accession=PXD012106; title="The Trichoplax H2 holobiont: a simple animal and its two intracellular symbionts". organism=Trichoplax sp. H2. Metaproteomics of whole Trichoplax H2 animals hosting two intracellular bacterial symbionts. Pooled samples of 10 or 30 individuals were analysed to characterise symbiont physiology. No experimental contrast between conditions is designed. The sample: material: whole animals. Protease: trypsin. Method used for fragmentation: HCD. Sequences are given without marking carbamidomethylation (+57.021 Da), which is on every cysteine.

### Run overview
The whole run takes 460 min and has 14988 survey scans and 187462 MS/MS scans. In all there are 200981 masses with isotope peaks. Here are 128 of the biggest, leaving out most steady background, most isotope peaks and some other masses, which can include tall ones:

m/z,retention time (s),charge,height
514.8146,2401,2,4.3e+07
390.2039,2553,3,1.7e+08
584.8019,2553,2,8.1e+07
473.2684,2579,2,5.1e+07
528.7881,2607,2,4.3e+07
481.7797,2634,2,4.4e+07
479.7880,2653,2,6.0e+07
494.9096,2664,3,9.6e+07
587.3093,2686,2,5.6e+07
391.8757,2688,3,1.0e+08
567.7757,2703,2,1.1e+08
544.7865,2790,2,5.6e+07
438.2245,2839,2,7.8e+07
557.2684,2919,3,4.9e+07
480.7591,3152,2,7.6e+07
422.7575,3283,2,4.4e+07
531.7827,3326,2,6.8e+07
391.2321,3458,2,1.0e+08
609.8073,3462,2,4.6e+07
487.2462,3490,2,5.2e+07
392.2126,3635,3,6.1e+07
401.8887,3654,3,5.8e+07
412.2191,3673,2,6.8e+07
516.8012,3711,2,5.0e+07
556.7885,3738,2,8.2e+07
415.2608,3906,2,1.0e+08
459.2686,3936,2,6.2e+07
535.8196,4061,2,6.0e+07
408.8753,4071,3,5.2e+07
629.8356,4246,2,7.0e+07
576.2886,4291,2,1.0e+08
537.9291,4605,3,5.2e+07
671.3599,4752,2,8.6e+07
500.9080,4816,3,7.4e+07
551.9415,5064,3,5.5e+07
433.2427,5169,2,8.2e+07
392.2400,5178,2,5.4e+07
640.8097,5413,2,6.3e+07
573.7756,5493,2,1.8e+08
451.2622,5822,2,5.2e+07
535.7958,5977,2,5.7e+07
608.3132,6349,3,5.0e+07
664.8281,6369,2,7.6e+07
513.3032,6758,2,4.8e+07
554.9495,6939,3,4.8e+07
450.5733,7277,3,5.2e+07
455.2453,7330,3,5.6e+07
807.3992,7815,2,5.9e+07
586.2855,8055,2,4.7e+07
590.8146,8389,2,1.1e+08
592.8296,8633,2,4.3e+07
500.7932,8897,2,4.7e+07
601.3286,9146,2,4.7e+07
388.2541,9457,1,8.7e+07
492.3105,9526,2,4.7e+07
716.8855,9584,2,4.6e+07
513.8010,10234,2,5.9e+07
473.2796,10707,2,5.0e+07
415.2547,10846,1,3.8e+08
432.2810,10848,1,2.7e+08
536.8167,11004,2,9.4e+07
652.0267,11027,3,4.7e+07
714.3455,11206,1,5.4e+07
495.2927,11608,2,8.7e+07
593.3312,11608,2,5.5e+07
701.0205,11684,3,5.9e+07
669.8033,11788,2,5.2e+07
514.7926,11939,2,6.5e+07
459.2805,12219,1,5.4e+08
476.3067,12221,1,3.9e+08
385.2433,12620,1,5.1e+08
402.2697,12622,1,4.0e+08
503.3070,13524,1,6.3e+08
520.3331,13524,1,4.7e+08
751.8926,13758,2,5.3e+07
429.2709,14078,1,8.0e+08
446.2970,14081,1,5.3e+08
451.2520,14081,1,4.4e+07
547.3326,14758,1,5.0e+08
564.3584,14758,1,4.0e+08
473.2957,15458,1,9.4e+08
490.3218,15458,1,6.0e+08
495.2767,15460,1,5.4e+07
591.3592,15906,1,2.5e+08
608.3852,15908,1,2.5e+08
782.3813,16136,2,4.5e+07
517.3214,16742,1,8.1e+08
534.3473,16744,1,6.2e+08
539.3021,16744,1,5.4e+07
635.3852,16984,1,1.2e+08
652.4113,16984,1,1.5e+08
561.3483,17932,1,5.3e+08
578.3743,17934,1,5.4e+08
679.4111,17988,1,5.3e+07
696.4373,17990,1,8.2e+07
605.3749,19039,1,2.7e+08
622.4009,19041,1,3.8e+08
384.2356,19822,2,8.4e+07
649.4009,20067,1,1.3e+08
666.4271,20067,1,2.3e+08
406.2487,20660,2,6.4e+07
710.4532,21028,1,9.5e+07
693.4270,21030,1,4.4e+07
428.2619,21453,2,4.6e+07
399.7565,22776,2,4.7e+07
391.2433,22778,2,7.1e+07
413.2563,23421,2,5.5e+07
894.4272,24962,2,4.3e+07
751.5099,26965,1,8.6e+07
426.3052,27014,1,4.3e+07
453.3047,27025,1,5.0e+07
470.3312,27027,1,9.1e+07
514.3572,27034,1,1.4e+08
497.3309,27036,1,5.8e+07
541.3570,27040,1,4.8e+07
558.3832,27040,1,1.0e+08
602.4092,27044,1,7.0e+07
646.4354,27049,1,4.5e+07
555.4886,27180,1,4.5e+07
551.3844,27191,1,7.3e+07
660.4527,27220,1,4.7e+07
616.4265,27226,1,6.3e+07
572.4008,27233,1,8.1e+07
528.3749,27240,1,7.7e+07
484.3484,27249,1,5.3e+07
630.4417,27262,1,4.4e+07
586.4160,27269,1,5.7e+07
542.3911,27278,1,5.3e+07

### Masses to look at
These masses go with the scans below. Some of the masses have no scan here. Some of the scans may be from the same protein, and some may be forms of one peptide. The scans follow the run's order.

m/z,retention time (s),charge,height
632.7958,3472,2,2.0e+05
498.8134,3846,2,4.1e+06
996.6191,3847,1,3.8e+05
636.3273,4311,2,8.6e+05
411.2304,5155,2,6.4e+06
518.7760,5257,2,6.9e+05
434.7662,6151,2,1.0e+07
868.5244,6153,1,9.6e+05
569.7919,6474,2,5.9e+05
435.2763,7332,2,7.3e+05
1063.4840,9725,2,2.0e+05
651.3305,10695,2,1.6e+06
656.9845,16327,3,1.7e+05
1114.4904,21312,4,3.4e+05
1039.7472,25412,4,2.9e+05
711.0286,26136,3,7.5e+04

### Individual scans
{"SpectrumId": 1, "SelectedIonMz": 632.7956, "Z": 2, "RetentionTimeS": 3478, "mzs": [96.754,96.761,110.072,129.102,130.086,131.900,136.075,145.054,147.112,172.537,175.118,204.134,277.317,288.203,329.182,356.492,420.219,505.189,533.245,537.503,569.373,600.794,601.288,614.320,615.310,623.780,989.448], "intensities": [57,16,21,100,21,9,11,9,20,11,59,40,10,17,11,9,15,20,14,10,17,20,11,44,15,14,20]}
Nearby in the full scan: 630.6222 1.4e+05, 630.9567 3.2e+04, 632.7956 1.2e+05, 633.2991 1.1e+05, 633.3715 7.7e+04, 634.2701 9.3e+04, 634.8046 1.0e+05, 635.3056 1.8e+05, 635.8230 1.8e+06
Candidate: unidentified

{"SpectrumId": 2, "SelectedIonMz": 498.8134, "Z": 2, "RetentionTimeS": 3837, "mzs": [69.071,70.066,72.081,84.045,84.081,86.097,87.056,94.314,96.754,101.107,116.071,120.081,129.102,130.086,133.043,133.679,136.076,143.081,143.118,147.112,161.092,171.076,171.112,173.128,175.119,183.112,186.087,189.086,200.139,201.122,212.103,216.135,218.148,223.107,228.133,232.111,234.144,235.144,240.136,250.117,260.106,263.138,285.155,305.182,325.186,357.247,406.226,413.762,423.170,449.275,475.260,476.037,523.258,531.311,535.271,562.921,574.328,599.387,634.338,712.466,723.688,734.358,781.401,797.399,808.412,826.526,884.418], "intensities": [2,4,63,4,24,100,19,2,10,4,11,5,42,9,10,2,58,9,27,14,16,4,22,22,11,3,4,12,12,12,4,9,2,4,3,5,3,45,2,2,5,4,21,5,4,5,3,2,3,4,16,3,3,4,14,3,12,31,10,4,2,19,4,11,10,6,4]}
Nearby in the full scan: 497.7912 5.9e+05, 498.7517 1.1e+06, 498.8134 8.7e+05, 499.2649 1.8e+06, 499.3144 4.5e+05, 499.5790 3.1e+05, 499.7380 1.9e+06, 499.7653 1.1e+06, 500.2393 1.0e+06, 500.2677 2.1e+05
Candidate: VANLPNIKK
ID confidence: near certain
Fragment assignments: 70.066: immonium P | 72.081: immonium V | 84.081: immonium K-NH3 | 86.097: immonium L/I | 87.056: immonium N | 101.107: immonium K | 129.102: y(1)-H2O | 130.086: y(1)-NH3 | 143.118: a(2) | 147.112: y(1) | 171.112: b(2) | 285.155: b(3) | 325.186: NLP internal | 413.762: y(7) 2+ | 449.275: y(8) 2+ | 599.387: y(5) | 712.466: y(6) | 826.526: y(7)
Likely interfering peptide: ISYVETSAK/2 at m/z 499.26, with 201.122: b(2) | 218.148: y(2) | 305.182: y(3) | 406.226: y(4) | 535.271: y(5) | 634.338: y(6) | 797.399: y(7)

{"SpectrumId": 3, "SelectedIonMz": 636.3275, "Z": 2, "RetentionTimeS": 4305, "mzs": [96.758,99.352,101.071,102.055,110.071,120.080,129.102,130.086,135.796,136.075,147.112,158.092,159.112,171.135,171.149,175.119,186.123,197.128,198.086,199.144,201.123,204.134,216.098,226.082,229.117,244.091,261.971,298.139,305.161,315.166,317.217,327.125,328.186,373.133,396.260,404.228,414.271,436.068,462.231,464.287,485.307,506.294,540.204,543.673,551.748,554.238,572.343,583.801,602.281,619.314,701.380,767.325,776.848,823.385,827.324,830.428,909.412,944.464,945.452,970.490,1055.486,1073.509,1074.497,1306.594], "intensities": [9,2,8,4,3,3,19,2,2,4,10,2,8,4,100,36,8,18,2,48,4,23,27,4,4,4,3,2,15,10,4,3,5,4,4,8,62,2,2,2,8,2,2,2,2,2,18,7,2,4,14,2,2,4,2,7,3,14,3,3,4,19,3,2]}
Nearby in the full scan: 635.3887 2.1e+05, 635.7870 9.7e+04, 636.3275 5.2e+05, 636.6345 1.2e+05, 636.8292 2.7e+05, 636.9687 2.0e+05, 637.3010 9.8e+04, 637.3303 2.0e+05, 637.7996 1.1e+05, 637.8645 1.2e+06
Candidate: VVENEESAPLGK
ID confidence: near certain
Fragment assignments: 102.055: immonium E | 129.102: y(1)-H2O | 130.086: y(1)-NH3 | 147.112: y(1) | 171.149: a(2) | 186.123: y(2)-H2O | 199.144: b(2) | 201.123: VE-CO internal | 204.134: y(2) | 216.098: EN-CO internal | 226.082: EN-H2O internal | 229.117: VE internal | 244.091: EN internal | 317.217: y(3) | 328.186: b(3) | 373.133: ENE internal | 396.260: y(4)-H2O | 414.271: y(4) | 485.307: y(5) | 572.343: y(6) | 701.380: y(7) | 830.428: y(8) | 944.464: y(9) | 1073.509: y(10)

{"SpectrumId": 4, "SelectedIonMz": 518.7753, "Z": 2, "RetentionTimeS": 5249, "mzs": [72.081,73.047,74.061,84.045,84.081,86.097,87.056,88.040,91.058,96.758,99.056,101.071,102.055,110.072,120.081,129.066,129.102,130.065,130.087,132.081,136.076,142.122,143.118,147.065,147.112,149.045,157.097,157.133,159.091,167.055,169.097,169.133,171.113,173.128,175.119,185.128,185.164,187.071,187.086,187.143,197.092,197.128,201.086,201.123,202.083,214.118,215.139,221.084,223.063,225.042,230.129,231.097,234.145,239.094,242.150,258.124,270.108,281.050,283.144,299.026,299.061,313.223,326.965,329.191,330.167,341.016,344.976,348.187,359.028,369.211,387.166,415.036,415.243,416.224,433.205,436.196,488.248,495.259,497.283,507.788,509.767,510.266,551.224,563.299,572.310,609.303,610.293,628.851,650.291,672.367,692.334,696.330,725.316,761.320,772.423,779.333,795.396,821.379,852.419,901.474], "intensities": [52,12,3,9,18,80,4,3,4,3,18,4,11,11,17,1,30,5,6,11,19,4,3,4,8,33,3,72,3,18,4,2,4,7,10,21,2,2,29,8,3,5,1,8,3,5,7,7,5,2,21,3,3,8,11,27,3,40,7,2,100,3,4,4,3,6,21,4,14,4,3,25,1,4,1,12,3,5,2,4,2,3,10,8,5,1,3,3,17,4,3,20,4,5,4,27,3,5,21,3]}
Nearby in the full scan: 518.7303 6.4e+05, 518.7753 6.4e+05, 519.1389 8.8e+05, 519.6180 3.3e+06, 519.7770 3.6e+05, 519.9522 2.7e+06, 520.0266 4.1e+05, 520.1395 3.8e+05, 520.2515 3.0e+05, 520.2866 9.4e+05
Candidate: AIGVSNFNSK
ID confidence: near certain
Fragment assignments: 72.081: immonium V | 84.081: immonium K-NH3 | 86.097: immonium L/I | 87.056: immonium N | 120.081: immonium F | 129.102: y(1)-H2O | 130.087: y(1)-NH3 | 147.112: y(1) | 157.133: a(2) | 185.128: b(2) | 234.145: y(2) | 242.150: b(3) | 348.187: y(3) | 495.259: y(4) | 509.767: precursor-H2O 2+ | 510.266: precursor-NH3 2+ | 609.303: y(5) | 696.330: y(6) | 795.396: y(7) | 852.419: y(8)

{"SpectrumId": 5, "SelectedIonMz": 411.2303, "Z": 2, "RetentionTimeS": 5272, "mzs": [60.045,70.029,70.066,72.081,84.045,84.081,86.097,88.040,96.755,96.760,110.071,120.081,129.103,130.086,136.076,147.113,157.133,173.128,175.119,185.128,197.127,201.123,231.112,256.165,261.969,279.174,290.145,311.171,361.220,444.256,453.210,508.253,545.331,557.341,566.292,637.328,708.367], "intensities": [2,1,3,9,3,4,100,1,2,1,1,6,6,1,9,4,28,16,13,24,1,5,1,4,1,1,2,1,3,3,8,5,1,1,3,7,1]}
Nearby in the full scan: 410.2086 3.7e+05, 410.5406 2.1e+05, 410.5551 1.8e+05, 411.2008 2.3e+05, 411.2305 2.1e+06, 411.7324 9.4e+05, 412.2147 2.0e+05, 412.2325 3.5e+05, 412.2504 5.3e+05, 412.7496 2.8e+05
Candidate: LAALYDR
ID confidence: near certain
Fragment assignments: 86.097: immonium L/I | 88.040: immonium D | 136.076: immonium Y | 157.133: a(2) | 175.119: y(1) | 185.128: b(2) | 256.165: b(3) | 290.145: y(2) | 453.210: y(3) | 566.292: y(4) | 637.328: y(5) | 708.367: y(6)

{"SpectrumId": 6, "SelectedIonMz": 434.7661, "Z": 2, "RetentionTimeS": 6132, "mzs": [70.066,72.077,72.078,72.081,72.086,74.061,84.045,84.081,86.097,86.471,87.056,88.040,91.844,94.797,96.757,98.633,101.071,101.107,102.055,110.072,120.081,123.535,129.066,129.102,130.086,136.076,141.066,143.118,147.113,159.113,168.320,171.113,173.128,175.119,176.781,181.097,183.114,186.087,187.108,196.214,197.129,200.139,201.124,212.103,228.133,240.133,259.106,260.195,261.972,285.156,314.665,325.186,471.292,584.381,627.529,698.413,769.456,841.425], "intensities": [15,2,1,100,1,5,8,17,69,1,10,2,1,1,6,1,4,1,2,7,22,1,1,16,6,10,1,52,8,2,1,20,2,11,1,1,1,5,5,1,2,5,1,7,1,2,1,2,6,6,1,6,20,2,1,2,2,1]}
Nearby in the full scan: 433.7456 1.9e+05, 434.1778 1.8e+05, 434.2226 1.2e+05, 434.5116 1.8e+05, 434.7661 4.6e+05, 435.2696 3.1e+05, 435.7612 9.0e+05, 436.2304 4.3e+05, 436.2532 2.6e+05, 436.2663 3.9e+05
Relative to scan 2, the neutral mass is about 128.09 Da lighter. The peaks in common include scan 2's b(2), b(3) and y(1). Moved by the same mass: scan 2's y(5) to 471.292 (y(4) here), y(6) to 584.381 (y(5) here).
Candidate: VANLPNIK
ID confidence: near certain
Fragment assignments: 70.066: immonium P | 72.081: immonium V | 84.081: immonium K-NH3 | 86.097: immonium L/I | 87.056: immonium N | 101.107: immonium K | 129.102: y(1)-H2O | 130.086: y(1)-NH3 | 143.118: a(2) | 147.113: y(1) | 171.113: b(2) | 186.087: AN internal | 200.139: NL-CO internal | 212.103: PN internal | 228.133: NL internal | 260.195: y(2) | 285.156: b(3) | 325.186: NLP internal | 471.292: y(4) | 584.381: y(5) | 698.413: y(6) | 769.456: y(7)

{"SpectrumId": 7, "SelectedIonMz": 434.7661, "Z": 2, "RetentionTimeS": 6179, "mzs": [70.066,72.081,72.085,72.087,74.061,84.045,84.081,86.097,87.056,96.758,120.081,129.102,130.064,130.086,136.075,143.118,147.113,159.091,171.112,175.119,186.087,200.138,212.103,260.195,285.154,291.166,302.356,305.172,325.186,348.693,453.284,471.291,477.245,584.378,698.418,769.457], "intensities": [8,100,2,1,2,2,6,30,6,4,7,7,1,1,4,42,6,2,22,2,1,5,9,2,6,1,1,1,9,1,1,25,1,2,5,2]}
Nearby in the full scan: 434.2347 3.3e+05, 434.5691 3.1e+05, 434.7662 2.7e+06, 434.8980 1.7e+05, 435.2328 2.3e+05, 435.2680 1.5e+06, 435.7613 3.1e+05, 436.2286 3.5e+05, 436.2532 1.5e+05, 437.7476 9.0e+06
Same precursor as scan 6. The peaks in common include scan 6's b(2), b(3), y(1), y(2), y(4), y(5), y(6) and y(7).
Candidate: VANLPNIK
ID confidence: near certain
Fragment assignments: 70.066: immonium P | 72.081: immonium V | 84.081: immonium K-NH3 | 86.097: immonium L/I | 87.056: immonium N | 129.102: y(1)-H2O | 130.086: y(1)-NH3 | 143.118: a(2) | 147.113: y(1) | 171.112: b(2) | 186.087: AN internal | 212.103: PN internal | 260.195: y(2) | 285.154: b(3) | 325.186: NLP internal | 453.284: y(4)-H2O | 471.291: y(4) | 584.378: y(5) | 698.418: y(6) | 769.457: y(7)

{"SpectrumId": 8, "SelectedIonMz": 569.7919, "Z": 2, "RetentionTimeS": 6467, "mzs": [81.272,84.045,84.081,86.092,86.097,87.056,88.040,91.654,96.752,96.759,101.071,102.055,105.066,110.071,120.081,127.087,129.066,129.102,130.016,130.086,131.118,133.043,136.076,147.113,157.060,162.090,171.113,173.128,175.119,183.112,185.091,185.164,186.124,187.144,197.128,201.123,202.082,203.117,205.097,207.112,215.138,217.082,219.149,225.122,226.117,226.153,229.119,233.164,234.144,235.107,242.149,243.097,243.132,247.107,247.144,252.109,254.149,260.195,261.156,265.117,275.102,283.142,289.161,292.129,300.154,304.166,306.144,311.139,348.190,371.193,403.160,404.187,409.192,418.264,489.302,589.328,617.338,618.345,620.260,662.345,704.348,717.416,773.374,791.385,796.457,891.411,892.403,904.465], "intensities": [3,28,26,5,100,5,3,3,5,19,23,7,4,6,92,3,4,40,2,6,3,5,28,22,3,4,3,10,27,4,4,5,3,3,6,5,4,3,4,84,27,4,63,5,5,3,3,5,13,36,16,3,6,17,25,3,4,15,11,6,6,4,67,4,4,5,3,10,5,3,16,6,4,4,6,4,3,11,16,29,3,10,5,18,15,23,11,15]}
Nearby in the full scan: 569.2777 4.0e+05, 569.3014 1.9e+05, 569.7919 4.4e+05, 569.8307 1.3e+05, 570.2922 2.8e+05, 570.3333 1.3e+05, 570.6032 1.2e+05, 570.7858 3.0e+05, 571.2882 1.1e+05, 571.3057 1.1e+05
Candidate: SFLEGSGSINK
ID confidence: near certain
Fragment assignments: 84.045: immonium E-H2O | 84.081: immonium K-NH3 | 86.097: immonium L/I | 87.056: immonium N | 102.055: immonium E | 120.081: immonium F | 129.102: y(1)-H2O | 130.086: y(1)-NH3 | 147.113: y(1) | 202.082: GSG internal | 207.112: a(2) | 235.107: b(2) | 261.156: y(2) | 300.154: LEG internal | 348.190: b(3) | 662.345: y(7) | 773.374: y(8)-H2O | 791.385: y(8) | 904.465: y(9)

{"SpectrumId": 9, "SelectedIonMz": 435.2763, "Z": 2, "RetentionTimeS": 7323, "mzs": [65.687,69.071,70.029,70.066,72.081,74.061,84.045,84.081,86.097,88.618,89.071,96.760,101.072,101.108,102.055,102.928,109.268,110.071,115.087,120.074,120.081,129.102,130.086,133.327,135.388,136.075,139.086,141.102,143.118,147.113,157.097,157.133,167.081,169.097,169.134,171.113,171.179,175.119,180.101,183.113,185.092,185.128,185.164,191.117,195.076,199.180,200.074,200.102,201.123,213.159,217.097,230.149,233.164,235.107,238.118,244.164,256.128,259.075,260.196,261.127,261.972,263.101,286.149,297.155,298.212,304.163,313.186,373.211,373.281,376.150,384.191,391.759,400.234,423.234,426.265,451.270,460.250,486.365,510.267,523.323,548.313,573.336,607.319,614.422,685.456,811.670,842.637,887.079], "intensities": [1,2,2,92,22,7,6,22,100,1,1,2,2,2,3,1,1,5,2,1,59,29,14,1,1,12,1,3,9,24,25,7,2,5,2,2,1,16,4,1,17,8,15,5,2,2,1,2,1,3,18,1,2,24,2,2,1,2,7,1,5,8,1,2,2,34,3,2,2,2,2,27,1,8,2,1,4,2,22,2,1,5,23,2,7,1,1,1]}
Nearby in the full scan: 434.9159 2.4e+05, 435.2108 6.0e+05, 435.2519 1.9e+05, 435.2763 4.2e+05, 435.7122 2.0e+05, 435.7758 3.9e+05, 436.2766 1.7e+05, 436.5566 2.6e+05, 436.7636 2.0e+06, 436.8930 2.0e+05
Candidate: SPAQILLK
ID confidence: near certain
Fragment assignments: 70.066: immonium P | 84.045: immonium Q-NH3 | 84.081: immonium K-NH3 | 86.097: immonium L/I | 101.072: immonium Q | 101.108: immonium K | 129.102: y(1)-H2O | 130.086: y(1)-NH3 | 141.102: PA-CO internal | 147.113: y(1) | 157.097: a(2) | 167.081: b(2)-H2O | 169.097: PA internal | 185.092: b(2) | 200.102: AQ internal | 238.118: b(3)-H2O | 256.128: b(3) | 260.196: y(2) | 297.155: PAQ internal | 313.186: AQI internal | 373.281: y(3) | 384.191: b(4) | 391.759: y(7) 2+ | 486.365: y(4) | 523.323: PAQIL internal | 614.422: y(5) | 685.456: y(6)

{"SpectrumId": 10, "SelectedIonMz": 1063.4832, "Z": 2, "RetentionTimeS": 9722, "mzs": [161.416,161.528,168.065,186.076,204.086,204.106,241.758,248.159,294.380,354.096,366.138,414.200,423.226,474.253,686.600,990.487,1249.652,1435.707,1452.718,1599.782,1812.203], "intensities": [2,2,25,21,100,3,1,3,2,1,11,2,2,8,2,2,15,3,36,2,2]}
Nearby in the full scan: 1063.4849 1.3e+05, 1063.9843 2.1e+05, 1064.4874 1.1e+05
Candidate: unassigned

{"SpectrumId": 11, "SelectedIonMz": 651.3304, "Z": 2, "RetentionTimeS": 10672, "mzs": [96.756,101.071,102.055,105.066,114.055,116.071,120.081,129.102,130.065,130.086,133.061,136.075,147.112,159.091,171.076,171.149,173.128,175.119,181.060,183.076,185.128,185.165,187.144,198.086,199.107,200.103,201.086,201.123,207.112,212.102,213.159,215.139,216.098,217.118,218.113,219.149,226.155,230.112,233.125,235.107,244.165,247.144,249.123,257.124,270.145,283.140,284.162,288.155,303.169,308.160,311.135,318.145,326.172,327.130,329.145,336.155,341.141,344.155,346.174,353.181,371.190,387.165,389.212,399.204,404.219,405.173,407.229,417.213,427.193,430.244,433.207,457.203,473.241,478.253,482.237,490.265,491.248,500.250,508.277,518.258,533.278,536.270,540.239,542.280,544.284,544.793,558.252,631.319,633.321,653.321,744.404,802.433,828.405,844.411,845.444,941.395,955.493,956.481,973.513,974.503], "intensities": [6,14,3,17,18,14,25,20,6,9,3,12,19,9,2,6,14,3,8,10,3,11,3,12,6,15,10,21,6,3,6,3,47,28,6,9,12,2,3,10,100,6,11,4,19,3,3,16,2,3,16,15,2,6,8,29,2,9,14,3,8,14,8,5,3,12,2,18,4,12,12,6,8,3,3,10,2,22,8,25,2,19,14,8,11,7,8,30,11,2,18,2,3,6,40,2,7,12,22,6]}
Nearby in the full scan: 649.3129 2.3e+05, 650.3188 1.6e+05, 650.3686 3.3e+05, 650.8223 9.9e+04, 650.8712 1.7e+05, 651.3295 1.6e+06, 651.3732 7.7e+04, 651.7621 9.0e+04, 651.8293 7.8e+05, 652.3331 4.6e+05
Candidate: [+42.0106]-ASQQTISNWPK
ID confidence: near certain
Fragment assignments: 101.071: immonium Q | 114.055: b(1) | 129.102: y(1)-H2O | 130.086: y(1)-NH3 | 147.112: y(1) | 159.091: immonium W | 183.076: b(2)-H2O | 201.086: b(2) | 226.155: y(2)-H2O | 244.165: y(2) | 311.135: b(3)-H2O | 329.145: b(3) | 344.155: SQQ internal | 430.244: y(3) | 457.203: b(4) | 478.253: y(8)-H2O 2+ | 540.239: b(5)-H2O | 542.280: y(9)-H2O 2+ | 544.284: y(4) | 558.252: b(5) | 631.319: y(5) | 653.321: b(6)-H2O | 744.404: y(6) | 845.444: y(7) | 955.493: y(8)-H2O | 956.481: y(8)-NH3 | 973.513: y(8)

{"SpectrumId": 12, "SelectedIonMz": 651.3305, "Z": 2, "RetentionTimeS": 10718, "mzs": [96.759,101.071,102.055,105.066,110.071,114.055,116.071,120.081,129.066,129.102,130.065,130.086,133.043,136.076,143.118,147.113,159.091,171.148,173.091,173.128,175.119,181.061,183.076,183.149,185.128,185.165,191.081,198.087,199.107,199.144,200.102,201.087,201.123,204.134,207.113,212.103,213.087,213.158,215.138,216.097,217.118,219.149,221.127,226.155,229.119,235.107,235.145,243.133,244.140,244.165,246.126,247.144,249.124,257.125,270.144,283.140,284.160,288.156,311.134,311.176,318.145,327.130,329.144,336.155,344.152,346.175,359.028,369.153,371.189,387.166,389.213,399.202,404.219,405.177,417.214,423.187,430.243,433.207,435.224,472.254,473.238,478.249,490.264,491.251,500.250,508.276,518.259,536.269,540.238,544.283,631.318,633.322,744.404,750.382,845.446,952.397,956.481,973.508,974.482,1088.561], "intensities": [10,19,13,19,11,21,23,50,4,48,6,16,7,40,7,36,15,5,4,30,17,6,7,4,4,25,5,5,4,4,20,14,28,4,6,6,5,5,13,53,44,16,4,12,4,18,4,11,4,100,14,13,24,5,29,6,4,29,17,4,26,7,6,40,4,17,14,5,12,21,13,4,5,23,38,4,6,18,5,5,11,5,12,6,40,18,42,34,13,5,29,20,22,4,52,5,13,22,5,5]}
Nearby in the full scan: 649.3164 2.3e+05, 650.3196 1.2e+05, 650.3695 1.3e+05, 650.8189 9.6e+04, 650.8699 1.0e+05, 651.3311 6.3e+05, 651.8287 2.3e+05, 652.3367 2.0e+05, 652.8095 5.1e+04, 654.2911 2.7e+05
The same precursor as scan 11. The peaks in common include that scan's y(1), y(2), y(3), y(4), y(5), y(6), y(7) and y(8).
Candidate: [+42.0106]-ASQQTISNWPK
ID confidence: near certain
Fragment assignments: 101.071: immonium Q | 114.055: b(1) | 129.102: y(1)-H2O | 130.086: y(1)-NH3 | 147.113: y(1) | 159.091: immonium W | 173.091: a(2) | 183.076: b(2)-H2O | 201.087: b(2) | 226.155: y(2)-H2O | 244.165: y(2) | 311.134: b(3)-H2O | 329.144: b(3) | 430.243: y(3) | 478.249: y(8)-H2O 2+ | 540.238: b(5)-H2O | 544.283: y(4) | 631.318: y(5) | 744.404: y(6) | 845.446: y(7) | 956.481: y(8)-NH3 | 973.508: y(8)

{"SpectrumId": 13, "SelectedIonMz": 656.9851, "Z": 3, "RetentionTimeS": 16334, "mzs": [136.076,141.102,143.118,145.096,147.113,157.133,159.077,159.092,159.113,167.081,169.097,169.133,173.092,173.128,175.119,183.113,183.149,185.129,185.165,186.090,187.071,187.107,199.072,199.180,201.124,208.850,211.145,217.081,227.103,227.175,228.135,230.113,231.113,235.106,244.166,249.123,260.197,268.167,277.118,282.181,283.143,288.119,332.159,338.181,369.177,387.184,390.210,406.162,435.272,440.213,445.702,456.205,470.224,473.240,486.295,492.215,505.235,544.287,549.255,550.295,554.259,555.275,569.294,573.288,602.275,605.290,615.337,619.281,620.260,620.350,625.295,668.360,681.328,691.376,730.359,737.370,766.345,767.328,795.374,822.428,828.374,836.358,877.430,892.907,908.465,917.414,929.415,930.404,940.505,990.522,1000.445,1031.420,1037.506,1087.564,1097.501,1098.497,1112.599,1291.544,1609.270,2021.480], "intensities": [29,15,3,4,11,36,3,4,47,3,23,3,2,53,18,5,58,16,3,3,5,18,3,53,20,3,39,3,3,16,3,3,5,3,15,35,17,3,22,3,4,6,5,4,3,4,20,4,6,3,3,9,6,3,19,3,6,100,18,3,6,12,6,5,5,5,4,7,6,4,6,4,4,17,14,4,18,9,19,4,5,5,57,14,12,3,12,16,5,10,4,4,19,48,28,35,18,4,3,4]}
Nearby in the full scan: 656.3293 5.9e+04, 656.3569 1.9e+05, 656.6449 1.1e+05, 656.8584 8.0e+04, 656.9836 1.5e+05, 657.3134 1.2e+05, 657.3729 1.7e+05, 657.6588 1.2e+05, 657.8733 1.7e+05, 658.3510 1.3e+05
Candidate: FTENILNGEEMATQFPK
ID confidence: very likely
Fragment assignments: 147.113: y(1) | 231.113: b(2)-H2O | 244.166: y(2) | 249.123: b(2) | 492.215: b(4) | 605.290: b(5) | 620.350: y(5) | 691.376: y(6) | 730.359: y(13)-H2O 2+ | 822.428: y(7)
Likely interfering peptide: IIPLFDEPELK/2 at m/z 657.37, with 227.175: b(2) | 260.197: y(2) | 486.295: y(4) | 615.337: y(5) | 877.430: y(7) | 1087.564: y(9)

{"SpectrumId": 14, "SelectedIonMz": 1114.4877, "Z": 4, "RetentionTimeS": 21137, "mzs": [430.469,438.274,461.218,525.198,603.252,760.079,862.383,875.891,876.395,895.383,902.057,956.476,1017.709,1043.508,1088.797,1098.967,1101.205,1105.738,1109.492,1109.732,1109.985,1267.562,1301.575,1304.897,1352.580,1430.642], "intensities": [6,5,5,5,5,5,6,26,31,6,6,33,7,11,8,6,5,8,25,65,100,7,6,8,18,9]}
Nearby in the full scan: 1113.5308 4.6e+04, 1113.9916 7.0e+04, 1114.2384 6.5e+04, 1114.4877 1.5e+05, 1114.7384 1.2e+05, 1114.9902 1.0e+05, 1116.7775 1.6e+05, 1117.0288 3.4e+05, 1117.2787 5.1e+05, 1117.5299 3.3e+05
Candidate: unknown

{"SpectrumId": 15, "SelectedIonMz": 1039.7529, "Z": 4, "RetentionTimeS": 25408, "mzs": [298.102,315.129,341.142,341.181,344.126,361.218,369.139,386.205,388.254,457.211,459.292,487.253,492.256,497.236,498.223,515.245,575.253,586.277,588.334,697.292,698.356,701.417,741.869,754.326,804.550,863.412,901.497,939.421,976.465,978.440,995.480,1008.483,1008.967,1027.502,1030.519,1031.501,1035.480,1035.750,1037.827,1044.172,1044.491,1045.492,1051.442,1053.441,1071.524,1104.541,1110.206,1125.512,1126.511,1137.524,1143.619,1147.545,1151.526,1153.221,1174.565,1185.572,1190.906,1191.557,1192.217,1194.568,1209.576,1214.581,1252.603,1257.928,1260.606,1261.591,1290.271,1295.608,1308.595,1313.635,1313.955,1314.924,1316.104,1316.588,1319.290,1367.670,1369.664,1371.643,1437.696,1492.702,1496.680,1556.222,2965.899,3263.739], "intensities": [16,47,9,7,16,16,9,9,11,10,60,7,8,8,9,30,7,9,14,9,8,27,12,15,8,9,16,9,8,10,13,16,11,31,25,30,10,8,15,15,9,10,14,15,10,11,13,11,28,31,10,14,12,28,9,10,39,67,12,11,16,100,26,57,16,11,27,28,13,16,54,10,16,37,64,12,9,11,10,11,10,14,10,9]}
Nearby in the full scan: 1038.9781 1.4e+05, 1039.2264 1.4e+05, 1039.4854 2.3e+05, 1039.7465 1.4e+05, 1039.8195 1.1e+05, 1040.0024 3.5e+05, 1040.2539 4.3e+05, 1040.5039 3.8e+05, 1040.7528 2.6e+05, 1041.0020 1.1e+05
Candidate: SIANEANQTVQQLKDELEEFQEESHDLEAELEAQLK
ID confidence: very likely
Fragment assignments: 315.129: ANE internal | 386.205: b(4) | 388.254: y(3) | 459.292: y(4) | 487.253: a(5) | 497.236: b(5)-H2O | 498.223: b(5)-NH3 | 515.245: b(5) | 586.277: b(6) | 588.334: y(5) | 698.356: y(12) 2+ | 701.417: y(6) | 741.869: y(13) 2+ | 901.497: y(8) | 1008.483: y(17) 2+ | 1035.480: precursor-NH3 4+ | 1110.206: y(28) 3+ | 1137.524: y(19) 2+ | 1143.619: y(10) | 1190.906: y(30) 3+ | 1214.581: y(31) 3+ | 1295.608: y(33) 3+ | 1316.104: y(22) 2+ | 1319.290: y(34) 3+ | 1371.643: y(23)-NH3 2+ | 1556.222: y(26)-NH3 2+

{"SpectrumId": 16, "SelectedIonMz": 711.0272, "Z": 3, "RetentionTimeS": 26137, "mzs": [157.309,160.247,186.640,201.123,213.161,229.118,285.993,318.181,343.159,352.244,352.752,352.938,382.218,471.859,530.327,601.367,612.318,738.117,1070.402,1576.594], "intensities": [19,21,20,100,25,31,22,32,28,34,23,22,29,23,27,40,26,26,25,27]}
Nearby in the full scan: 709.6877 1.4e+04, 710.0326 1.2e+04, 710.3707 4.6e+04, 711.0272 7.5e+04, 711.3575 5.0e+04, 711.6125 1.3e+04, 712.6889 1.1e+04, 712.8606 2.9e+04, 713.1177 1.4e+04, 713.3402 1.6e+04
Candidate: unidentified

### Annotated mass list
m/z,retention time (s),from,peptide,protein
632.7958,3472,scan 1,unassigned,-
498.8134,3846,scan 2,VANLPNIKK,glutathione transferase (B3S7H9)
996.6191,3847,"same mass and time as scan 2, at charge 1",VANLPNIKK,glutathione transferase (B3S7H9)
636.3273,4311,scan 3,VVENEESAPLGK,t-SNARE coiled-coil homology domain-containing protein (B3SDZ9)
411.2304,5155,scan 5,LAALYDR,glutathione transferase (B3S7H9)
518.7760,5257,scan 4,AIGVSNFNSK,NADP-dependent oxidoreductase domain-containing protein (B3S6K1)
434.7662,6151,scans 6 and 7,VANLPNIK,glutathione transferase (B3S7H9)
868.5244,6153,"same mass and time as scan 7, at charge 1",VANLPNIK,glutathione transferase (B3S7H9)
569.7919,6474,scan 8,SFLEGSGSINK,t-SNARE coiled-coil homology domain-containing protein (B3SDZ9)
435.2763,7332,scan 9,SPAQILLK,NADP-dependent oxidoreductase domain-containing protein (B3S6K1)
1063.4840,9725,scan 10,unassigned,-
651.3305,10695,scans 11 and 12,[+42.0106]-ASQQTISNWPK,t-SNARE coiled-coil homology domain-containing protein (B3SDZ9)
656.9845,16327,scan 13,FTENILNGEEMATQFPK,glutathione transferase (B3S7H9)
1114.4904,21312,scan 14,unassigned,-
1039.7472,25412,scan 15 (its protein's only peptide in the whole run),SIANEANQTVQQLKDELEEFQEESHDLEAELEAQLK,NUDE domain-containing protein (B3RN32) (rests on one peptide)
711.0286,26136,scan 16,unassigned,-

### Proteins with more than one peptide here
- Scans 2, 5, 6, 7 and 13: 4 peptides of glutathione transferase (TRIADDRAFT_30702, B3S7H9, Trichoplax adhaerens). These scans cover residues 133-165 of its 172 residues.
- Scans 3, 8, 11 and 12: 3 peptides of t-SNARE coiled-coil homology domain-containing protein (TRIADDRAFT_62502, B3SDZ9, Trichoplax adhaerens). These scans cover residues 2-12, 46-57 and 268-278 of its 468 residues.
- Scans 4 and 9: 2 peptides of NADP-dependent oxidoreductase domain-containing protein (TRIADDRAFT_50776, B3S6K1, Trichoplax adhaerens). These scans cover residues 146-155 and 232-239 of its 322 residues.